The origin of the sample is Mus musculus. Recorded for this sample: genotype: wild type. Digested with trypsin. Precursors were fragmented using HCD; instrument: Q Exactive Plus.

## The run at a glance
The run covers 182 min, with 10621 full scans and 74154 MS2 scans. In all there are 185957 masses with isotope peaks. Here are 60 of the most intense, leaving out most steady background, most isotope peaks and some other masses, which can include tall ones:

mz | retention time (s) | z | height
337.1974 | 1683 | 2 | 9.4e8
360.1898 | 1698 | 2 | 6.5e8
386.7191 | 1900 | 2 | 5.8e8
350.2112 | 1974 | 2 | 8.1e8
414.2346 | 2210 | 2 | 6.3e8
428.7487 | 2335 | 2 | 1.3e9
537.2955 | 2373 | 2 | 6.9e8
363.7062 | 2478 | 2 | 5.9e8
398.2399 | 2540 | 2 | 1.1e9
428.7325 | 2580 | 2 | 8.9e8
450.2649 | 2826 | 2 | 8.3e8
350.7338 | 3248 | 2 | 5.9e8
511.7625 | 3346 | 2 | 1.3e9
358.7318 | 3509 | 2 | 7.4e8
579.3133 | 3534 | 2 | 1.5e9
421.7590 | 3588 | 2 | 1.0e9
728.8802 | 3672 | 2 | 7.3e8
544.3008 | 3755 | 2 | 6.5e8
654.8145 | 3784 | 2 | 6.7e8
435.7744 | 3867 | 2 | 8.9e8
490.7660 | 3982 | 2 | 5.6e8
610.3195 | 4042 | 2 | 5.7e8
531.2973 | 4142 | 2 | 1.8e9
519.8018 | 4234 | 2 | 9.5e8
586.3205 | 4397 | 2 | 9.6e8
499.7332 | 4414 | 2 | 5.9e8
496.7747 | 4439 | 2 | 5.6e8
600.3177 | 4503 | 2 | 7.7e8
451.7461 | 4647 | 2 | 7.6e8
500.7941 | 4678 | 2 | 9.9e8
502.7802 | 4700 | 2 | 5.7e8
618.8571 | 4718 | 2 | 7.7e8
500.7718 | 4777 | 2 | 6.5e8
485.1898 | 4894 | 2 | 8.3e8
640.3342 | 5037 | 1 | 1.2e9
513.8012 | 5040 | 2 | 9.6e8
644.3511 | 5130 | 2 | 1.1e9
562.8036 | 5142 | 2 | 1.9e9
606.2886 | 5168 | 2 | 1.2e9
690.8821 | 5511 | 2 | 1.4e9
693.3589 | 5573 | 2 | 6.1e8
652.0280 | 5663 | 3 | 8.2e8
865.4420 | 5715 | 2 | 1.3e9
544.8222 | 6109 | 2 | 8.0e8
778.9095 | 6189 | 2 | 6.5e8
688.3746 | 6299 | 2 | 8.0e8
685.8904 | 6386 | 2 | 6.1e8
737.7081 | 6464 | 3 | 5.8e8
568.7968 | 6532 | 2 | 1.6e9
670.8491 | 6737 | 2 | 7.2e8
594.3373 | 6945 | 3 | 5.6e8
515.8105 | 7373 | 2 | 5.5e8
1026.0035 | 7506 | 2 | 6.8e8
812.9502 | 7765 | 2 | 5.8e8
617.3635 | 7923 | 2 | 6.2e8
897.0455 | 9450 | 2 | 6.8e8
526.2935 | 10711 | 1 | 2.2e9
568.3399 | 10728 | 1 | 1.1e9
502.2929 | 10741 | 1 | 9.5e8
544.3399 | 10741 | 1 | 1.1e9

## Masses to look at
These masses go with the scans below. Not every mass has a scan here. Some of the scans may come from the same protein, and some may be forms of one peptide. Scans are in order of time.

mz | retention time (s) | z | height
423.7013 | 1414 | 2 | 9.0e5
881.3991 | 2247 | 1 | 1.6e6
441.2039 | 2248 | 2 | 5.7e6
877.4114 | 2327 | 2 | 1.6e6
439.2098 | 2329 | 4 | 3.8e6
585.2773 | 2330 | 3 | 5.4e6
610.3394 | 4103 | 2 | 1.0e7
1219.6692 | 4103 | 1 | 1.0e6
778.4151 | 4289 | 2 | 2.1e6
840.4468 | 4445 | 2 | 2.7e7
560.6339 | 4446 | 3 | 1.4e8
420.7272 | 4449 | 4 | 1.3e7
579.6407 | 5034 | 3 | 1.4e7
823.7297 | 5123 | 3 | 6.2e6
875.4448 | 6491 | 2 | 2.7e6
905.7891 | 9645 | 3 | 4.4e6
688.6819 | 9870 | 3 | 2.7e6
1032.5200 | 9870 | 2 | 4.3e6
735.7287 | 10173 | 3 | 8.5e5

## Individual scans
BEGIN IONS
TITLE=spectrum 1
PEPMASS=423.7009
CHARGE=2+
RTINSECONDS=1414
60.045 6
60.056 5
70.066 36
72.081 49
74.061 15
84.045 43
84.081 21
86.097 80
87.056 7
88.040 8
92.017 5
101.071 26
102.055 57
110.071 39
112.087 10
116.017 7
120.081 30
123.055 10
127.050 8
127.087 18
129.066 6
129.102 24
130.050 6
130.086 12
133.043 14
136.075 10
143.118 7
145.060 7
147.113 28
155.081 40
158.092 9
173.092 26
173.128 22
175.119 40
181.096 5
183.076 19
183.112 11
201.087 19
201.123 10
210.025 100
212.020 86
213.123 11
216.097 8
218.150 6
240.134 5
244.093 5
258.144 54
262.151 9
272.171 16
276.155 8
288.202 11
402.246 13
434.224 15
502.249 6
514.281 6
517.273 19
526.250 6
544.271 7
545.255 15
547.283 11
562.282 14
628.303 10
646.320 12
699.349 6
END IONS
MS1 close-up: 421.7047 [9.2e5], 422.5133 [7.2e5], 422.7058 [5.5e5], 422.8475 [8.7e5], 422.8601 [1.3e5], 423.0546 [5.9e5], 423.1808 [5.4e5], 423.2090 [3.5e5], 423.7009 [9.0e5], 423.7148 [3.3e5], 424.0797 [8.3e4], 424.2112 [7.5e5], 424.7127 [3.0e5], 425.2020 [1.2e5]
Peak annotations:
y1: 175.119
y2: 288.202
y3: 402.246
y4: 517.273
y5: 646.320
b2: 201.087
y1-NH3: 158.092
y5-H2O: 628.303
b2-H2O: 183.076
a1: 102.055
a2: 173.092
imm. E-H2O: 84.045
imm. L/I: 86.097
imm. N: 87.056
imm. D: 88.040
imm. R-NH3: 112.087
Candidate: EAEDNLR
Reliability: 95%
Source protein: Asparagine--tRNA ligase, cytoplasmic (Nars1, Q8BP47) (or a close relative)

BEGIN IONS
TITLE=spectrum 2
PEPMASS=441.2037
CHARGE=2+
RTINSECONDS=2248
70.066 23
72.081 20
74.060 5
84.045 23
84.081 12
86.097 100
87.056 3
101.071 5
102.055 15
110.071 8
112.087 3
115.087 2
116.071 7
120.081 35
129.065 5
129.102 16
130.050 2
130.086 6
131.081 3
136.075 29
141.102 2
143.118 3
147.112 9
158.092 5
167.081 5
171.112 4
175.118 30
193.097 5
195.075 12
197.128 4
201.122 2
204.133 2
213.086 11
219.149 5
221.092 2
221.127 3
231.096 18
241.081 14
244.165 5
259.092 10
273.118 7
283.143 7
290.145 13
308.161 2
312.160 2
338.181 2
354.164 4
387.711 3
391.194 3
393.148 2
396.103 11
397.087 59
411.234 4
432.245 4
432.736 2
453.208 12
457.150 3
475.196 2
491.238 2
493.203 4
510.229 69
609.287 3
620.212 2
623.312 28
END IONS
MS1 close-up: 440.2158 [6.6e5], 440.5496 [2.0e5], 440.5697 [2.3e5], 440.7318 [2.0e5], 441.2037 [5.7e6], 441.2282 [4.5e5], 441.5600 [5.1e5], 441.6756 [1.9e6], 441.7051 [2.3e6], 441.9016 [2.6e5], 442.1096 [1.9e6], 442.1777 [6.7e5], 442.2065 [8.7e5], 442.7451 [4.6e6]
Peak annotations:
y1: 175.118
y2: 290.145
y3: 453.208
y4: 510.229
y5: 623.312
y5 2+: 312.160
b2: 259.092
y1-NH3: 158.092
y2-NH3: 273.118
y4-NH3: 493.203
b2-H2O: 241.081
b3-H2O: 354.164
a1: 102.055
a2: 231.096
int. LG-CO: 143.118
int. LG: 171.112
int. GY-CO: 193.097
int. GY: 221.092
imm. E-H2O: 84.045
imm. L/I: 86.097
imm. R-NH3: 112.087
imm. Y: 136.075
Candidate: EELGYDR
Reliability: 99%
Source protein: Membrane protein MLC1 (Mlc1, Q8VHK5) (or a close relative)

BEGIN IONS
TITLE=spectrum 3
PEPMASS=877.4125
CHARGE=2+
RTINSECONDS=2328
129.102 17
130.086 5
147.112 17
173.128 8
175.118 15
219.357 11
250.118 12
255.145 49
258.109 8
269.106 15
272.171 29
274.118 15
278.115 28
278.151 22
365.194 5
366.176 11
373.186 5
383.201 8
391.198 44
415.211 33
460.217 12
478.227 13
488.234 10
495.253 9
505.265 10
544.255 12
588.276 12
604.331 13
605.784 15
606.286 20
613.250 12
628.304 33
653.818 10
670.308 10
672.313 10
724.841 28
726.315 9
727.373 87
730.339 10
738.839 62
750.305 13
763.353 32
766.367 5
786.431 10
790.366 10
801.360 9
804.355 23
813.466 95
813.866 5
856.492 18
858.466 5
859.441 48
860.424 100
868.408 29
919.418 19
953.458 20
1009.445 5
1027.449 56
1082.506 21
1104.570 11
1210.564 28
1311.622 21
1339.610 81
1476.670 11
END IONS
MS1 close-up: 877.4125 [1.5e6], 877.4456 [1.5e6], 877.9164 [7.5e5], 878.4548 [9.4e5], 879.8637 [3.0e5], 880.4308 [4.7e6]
Peak annotations:
y1: 147.112
y2: 278.151
y3: 415.211
y4: 544.255
y5: 672.313
y6: 801.360
y8: 1027.449
y12 2+: 763.353
b5: 628.304
b6: 727.373
b8: 953.458
b9: 1082.506
b10: 1210.564
b10 2+: 605.784
b11: 1339.610
b11 2+: 670.308
b12: 1476.670
b12 2+: 738.839
b13 2+: 804.355
y1-H2O: 129.102
y1-NH3: 130.086
y8-H2O: 1009.445
a11: 1311.622
prec-H2O 2+: 868.408
int. EQ: 258.109
int. HM: 269.106
int. PEEQEH: 750.305
b10 2+ isotope: 606.286
Candidate: IDRNEVPEEQEHMK
Reliability: 99%
Source protein: 1-acyl-sn-glycerol-3-phosphate acyltransferase epsilon (Agpat5, Q9D1E8)

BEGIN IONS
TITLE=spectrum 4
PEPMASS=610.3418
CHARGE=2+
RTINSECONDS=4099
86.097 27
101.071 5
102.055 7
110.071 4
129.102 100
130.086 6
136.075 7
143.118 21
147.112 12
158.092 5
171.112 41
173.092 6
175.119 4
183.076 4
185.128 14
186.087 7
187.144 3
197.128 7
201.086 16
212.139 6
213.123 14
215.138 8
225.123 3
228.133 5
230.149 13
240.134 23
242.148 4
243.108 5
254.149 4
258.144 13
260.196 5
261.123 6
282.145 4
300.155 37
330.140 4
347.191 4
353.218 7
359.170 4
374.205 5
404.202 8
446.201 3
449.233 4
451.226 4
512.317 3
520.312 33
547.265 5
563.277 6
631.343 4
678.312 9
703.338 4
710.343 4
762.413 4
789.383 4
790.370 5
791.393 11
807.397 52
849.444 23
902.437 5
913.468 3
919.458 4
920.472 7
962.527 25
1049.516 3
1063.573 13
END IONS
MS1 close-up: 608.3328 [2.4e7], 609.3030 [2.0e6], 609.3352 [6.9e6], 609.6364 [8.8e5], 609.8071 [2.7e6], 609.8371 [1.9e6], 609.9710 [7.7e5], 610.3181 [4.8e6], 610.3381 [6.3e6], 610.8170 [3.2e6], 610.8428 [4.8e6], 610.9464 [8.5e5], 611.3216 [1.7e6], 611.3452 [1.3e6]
Peak annotations:
y1: 147.112
y2: 260.196
y4: 520.312
y6: 762.413
y7: 849.444
y8: 962.527
y9: 1063.573
b2: 258.144
y1-NH3: 130.086
y5-NH3: 631.343
b2-H2O: 240.134
b3-H2O: 353.218
a1: 129.102
a2: 230.149
int. TL-CO: 187.144
int. TL-H2O: 197.128
int. TL: 215.138
int. NQ: 243.108
int. PY: 261.123
int. SNQ: 330.140
int. PYI: 374.205
imm. L/I: 86.097
imm. Q: 101.071
imm. Y: 136.075
Candidate: (cam)-VTLSNQPYIK
Reliability: 85%
Source protein: Thy-1 membrane glycoprotein (Thy1, P01831)

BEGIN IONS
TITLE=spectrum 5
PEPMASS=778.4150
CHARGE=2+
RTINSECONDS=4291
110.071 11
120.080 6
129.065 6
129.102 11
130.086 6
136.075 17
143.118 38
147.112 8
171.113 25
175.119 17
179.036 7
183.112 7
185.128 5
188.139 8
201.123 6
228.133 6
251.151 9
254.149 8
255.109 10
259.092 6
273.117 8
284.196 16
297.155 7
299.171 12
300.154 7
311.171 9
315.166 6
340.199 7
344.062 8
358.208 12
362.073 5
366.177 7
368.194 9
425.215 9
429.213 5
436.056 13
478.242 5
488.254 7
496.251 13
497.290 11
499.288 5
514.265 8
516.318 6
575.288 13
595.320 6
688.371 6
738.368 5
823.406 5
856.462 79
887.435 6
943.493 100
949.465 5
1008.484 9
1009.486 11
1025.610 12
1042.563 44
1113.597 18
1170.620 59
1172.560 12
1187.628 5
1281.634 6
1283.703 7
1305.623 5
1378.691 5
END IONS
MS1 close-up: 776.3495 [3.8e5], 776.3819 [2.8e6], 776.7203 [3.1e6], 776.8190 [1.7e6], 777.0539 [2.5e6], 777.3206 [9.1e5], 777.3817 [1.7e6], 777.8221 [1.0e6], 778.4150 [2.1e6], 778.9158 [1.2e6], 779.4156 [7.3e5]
Peak annotations:
y1: 175.119
y5: 488.254
y6: 575.288
y7: 688.371
y9: 856.462
y10: 943.493
y11: 1042.563
y12: 1113.597
y13: 1170.620
y14: 1283.703
b2: 129.065
b4: 273.117
b7: 514.265
b4-H2O: 255.109
b5-H2O: 368.194
b6-H2O: 425.215
b7-H2O: 496.251
b8-H2O: 595.320
int. LG-CO: 143.118
int. LG: 171.113
int. SL-H2O: 183.112
int. AL: 185.128
int. SL: 201.123
int. GAV: 228.133
int. GGSL: 315.166
Candidate: AGGSLGAVSPALSGGQAR
Reliability: 99%
Source protein: Ras-related protein Rab-12 (Rab12, P35283)

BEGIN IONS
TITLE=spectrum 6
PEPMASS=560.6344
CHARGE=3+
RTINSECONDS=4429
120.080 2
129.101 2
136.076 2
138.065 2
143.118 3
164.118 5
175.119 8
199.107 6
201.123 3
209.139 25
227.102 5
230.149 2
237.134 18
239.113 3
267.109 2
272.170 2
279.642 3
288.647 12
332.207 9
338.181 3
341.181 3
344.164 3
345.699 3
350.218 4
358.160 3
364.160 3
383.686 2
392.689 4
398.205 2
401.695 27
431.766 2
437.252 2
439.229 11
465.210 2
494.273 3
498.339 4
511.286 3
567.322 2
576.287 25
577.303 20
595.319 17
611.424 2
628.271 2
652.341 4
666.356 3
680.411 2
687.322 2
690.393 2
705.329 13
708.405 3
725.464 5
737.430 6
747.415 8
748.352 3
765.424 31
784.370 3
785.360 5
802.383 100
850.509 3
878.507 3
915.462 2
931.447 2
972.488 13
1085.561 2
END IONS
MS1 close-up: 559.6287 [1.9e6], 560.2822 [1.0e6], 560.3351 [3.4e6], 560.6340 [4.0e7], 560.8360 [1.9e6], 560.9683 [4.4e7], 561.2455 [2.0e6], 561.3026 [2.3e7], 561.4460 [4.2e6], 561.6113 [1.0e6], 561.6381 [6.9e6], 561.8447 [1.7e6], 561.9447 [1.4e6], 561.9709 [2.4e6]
Peak annotations:
y1: 175.119
y2: 338.181
y3: 439.229
y4: 576.287
y4 2+: 288.647
y5: 705.329
y6: 802.383
y6 2+: 401.695
y7: 915.462
y8: 972.488
b2: 237.134
b3: 350.218
b4: 437.252
b5: 494.273
b6: 595.319
b7: 708.405
b8: 765.424
b9: 878.507
y4-H2O 2+: 279.642
y5-H2O: 687.322
y5-H2O 2+: 344.164
y6-H2O: 784.370
y6-NH3: 785.360
y6-H2O 2+: 392.689
b3-H2O: 332.207
b6-H2O: 577.303
b7-H2O: 690.393
b7-H2O 2+: 345.699
b8-H2O: 747.415
a2: 209.139
a6: 567.322
a7: 680.411
a8: 737.430
a9: 850.509
int. PE-CO: 199.107
int. LS: 201.123
int. PE: 227.102
int. HT: 239.113
int. EH: 267.109
int. PEH: 364.160
int. PEHT: 465.210
int. PEHTY: 628.271
imm. Y: 136.076
Candidate: HVLSGTLGIPEHTYR
Reliability: 99%
Source protein: Thy-1 membrane glycoprotein (Thy1, P01831)

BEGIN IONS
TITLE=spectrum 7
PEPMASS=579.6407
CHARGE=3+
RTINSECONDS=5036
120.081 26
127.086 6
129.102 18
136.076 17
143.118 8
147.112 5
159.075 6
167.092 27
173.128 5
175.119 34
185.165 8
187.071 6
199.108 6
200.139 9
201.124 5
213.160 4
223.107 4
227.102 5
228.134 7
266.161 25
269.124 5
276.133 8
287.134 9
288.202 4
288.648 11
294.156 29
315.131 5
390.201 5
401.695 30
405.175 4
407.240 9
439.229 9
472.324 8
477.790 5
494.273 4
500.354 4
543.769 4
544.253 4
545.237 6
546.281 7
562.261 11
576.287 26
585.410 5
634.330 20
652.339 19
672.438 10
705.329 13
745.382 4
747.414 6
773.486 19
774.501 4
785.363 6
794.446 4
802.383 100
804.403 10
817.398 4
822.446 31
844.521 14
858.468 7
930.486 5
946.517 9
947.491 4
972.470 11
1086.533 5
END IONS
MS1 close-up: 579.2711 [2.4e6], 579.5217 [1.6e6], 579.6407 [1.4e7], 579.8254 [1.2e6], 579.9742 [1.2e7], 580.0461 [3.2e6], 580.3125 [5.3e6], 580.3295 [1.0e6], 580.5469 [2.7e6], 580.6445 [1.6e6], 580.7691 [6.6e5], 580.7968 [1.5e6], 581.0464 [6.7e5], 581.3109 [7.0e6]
Peak annotations:
y1: 175.119
y3: 439.229
y4: 576.287
y4 2+: 288.648
y5: 705.329
y6: 802.383
y6 2+: 401.695
b2: 294.156
b3: 407.240
b4: 494.273
b6: 652.339
b8: 822.446
y6-NH3: 785.363
b6-H2O: 634.330
b7-H2O: 747.414
a1: 167.092
a2: 266.161
a8: 794.446
int. GT: 159.075
int. LS-CO: 173.128
int. VL-CO: 185.165
int. PE-CO: 199.108
int. LS: 201.124
int. VL: 213.160
int. PE: 227.102
imm. Y: 136.076
Candidate: (cam)-HVLSGTLGIPEHTYR
Reliability: 40%
Also possible: H(cam)VLSGTLGIPEHTYR [35%]
The doubt is over which residue is modified.
Source protein: Thy-1 membrane glycoprotein (Thy1, P01831), if the peptide is right

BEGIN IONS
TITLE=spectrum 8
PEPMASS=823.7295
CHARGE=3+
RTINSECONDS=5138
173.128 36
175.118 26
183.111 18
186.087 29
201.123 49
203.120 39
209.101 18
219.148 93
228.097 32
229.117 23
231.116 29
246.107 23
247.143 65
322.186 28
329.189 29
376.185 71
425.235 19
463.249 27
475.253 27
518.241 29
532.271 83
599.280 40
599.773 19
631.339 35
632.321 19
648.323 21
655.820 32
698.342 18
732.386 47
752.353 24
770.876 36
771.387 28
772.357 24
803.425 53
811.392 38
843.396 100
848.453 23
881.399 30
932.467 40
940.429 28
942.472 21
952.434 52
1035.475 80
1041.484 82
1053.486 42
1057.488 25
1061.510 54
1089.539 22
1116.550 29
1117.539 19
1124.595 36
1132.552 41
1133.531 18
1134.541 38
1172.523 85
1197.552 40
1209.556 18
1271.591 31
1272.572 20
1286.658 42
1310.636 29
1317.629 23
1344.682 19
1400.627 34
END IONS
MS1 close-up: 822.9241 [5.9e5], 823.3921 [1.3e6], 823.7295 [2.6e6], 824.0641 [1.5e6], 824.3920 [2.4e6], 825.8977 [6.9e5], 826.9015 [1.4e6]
Peak annotations:
y4: 475.253
y5: 532.271
y6: 631.339
y7: 732.386
y8: 803.425
y9: 932.467
y10: 1061.510
y11: 1132.552
y13: 1317.629
b2: 201.123
b7: 752.353
b8: 881.399
b9: 952.434
b10: 1053.486
b2-H2O: 183.111
b10-H2O: 1035.475
b10-H2O 2+: 518.241
b11-H2O: 1134.541
a2: 173.128
Candidate: VTVDHAEEATVGQAEEATVGQAEK
Reliability: 99%
Source protein: A-kinase anchor protein 5 (Akap5, D3YVF0)

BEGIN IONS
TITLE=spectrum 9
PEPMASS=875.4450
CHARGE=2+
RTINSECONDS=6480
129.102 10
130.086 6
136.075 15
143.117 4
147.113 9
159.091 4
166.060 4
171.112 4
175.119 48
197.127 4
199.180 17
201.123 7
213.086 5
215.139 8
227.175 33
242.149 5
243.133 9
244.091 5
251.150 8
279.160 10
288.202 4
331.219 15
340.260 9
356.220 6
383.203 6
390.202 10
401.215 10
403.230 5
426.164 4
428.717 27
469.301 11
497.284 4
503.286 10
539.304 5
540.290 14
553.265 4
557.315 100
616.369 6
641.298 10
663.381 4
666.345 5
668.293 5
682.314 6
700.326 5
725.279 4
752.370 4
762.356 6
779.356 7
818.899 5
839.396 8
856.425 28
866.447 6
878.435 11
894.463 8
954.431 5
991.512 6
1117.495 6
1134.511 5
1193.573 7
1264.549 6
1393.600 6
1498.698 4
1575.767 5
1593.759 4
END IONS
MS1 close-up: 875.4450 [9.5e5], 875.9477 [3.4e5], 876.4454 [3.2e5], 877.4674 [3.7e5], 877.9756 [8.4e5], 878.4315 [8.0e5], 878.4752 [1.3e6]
Peak annotations:
y1: 175.119
y2: 331.219
y4: 557.315
y7: 856.425
y7 2+: 428.717
y9: 1134.511
y10 2+: 641.298
y12 2+: 762.356
y13 2+: 818.899
b2: 227.175
b3: 340.260
b4: 469.301
b5: 616.369
b7: 894.463
b10: 1193.573
b13: 1575.767
y4-H2O: 539.304
y4-NH3: 540.290
y6-NH3: 752.370
y7-NH3: 839.396
y8-NH3: 954.431
y9-NH3: 1117.495
y10-NH3: 1264.549
y11-NH3: 1393.600
a2: 199.180
int. PD: 213.086
int. IE-CO: 215.139
int. IE: 243.133
int. LIE: 356.220
int. PER: 383.203
int. IEF: 390.202
int. FYD: 426.164
int. LIEF: 503.286
int. IEFY: 553.265
imm. Y: 136.075
Candidate: LLIEFYDSPDPERR
Reliability: 99%
Source protein: 1-acyl-sn-glycerol-3-phosphate acyltransferase epsilon (Agpat5, Q9D1E8)

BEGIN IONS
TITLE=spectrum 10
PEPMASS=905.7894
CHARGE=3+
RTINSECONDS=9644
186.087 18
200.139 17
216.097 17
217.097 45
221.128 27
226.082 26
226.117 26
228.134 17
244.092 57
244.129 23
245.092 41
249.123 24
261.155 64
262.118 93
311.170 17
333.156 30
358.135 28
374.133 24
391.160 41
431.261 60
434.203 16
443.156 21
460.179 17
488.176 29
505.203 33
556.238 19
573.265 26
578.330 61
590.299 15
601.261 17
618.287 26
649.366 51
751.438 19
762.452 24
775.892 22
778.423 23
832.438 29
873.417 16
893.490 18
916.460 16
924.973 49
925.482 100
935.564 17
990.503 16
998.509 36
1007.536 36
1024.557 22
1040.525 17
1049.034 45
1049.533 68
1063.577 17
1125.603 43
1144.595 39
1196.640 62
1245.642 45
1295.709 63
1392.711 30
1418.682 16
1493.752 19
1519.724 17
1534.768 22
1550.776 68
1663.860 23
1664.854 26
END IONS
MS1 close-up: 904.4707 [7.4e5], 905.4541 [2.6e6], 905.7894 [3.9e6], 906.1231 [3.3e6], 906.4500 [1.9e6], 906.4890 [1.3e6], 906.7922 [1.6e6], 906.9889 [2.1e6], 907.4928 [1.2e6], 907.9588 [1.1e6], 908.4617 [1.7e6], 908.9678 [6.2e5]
Peak annotations: -
Candidate: no reliable match
A peptide near this m/z would explain some peaks: SSVSGVVATVFGATGFLGR, charge 2, m/z 906.49; its peaks: y8 778.423, y10 1024.557, y11 1125.603, y12 1196.640, y13 1295.709

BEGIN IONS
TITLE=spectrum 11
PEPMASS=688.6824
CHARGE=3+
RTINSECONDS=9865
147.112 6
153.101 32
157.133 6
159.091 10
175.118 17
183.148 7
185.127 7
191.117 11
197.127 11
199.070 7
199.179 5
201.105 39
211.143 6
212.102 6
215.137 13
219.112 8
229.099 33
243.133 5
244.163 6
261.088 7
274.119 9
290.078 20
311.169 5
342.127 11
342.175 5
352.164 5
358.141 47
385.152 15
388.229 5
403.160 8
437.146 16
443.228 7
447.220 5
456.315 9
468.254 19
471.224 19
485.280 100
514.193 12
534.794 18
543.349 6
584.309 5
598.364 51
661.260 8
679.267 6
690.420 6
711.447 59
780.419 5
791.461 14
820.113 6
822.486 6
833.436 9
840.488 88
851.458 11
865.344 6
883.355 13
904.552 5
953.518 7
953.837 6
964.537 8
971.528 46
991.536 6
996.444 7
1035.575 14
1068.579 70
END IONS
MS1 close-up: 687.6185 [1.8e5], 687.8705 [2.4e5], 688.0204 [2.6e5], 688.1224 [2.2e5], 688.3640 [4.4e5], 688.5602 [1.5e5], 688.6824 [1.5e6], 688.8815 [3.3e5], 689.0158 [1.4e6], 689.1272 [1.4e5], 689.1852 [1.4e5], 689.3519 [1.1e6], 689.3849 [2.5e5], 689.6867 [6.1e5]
Peak annotations:
y1: 175.118
y3: 388.229
y4: 485.280
y5: 598.364
y6: 711.447
y7: 840.488
y8: 971.528
y9: 1068.579
y9 2+: 534.794
b2: 243.133
b3: 403.160
b5: 679.267
b7: 883.355
b8: 996.444
y4-NH3: 468.254
y7-H2O: 822.486
y8-H2O: 953.518
b3-H2O: 385.152
b4-H2O: 514.193
b5-H2O: 661.260
b7-H2O: 865.344
a2: 215.137
int. IP-CO: 183.148
int. PM-CO: 201.105
int. IP: 211.143
int. PN: 212.102
int. PM: 229.099
int. ME: 261.088
int. LC(cam): 274.119
int. C(cam)E: 290.078
int. PNV: 311.169
int. FFG: 352.164
int. PME: 358.141
int. C(cam)EF: 437.146
int. IPME: 471.224
int. PMEIL: 584.309
Candidate: ELC(cam)EFFGIPMEILPNVR
Reliability: 99%
Source protein: Glycerol kinase (Gk, Q64516)

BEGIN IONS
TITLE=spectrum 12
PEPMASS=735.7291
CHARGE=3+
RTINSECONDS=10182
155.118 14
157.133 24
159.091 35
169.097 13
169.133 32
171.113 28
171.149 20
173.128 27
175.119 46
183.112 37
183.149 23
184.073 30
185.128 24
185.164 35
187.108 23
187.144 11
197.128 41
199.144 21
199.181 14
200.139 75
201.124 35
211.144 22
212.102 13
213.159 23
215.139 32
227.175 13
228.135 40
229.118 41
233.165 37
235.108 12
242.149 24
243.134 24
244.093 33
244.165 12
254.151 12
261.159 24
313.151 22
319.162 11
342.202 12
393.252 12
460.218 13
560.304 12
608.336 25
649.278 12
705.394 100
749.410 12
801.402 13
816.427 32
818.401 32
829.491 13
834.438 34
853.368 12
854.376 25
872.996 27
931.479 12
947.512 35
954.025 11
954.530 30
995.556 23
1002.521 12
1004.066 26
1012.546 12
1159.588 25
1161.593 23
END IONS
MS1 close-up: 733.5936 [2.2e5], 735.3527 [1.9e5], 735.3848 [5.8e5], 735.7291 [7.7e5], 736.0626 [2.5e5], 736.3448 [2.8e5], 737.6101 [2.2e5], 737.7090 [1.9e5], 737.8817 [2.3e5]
Peak annotations:
y3: 393.252
y3 2+: 197.128
y5: 608.336
y6: 705.394
y7: 834.438
y8: 947.512
y10: 1161.593
b2: 261.159
b5: 560.304
b7: 818.401
b8: 931.479
b10: 1159.588
y7-H2O: 816.427
a2: 233.165
int. PSQ: 313.151
int. ILD: 342.202
int. PSQF: 460.218
Candidate: FLGELEEILDVIEPSQFVK
Reliability: 99%
Source protein: Serine/threonine-protein phosphatase 2A 56 kDa regulatory subunit epsilon isoform (Ppp2r5e, Q61151)

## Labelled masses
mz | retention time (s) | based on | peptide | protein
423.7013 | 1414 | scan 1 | EAEDNLR | Nars1 (or a close relative)
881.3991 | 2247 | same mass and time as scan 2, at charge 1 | EELGYDR | Mlc1 (or a close relative)
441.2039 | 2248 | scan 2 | EELGYDR | Mlc1 (or a close relative)
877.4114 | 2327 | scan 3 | IDRNEVPEEQEHMK | Agpat5
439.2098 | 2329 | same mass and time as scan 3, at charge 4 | IDRNEVPEEQEHMK | Agpat5
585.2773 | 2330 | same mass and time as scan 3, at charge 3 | IDRNEVPEEQEHMK | Agpat5
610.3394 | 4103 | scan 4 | (cam)-VTLSNQPYIK | Thy1
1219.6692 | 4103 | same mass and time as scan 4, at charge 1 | (cam)-VTLSNQPYIK | Thy1
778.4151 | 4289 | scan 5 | AGGSLGAVSPALSGGQAR | Rab12
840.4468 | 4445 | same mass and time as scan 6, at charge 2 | HVLSGTLGIPEHTYR | Thy1
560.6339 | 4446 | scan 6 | HVLSGTLGIPEHTYR | Thy1
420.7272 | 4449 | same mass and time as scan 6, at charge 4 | HVLSGTLGIPEHTYR | Thy1
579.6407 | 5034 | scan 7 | (cam)-HVLSGTLGIPEHTYR (only a guess) | Thy1, if the peptide is right
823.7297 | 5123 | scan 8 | VTVDHAEEATVGQAEEATVGQAEK | Akap5
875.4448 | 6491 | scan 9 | LLIEFYDSPDPERR | Agpat5
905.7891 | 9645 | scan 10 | unknown | -
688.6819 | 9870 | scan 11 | ELC(cam)EFFGIPMEILPNVR | Gk
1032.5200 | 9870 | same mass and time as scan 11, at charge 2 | ELC(cam)EFFGIPMEILPNVR | Gk
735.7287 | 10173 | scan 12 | FLGELEEILDVIEPSQFVK | Ppp2r5e

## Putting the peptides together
- Scans 3 and 9: 2 peptides of 1-acyl-sn-glycerol-3-phosphate acyltransferase epsilon (Agpat5, Q9D1E8). These scans cover residues 266-279 and 292-305 of its 365 residues.
- Scans 4 and 6: 2 peptides of Thy-1 membrane glycoprotein (Thy1, P01831). These scans cover residues 62-76 and 79-88 of its 162 residues. Scan 7 may belong here too.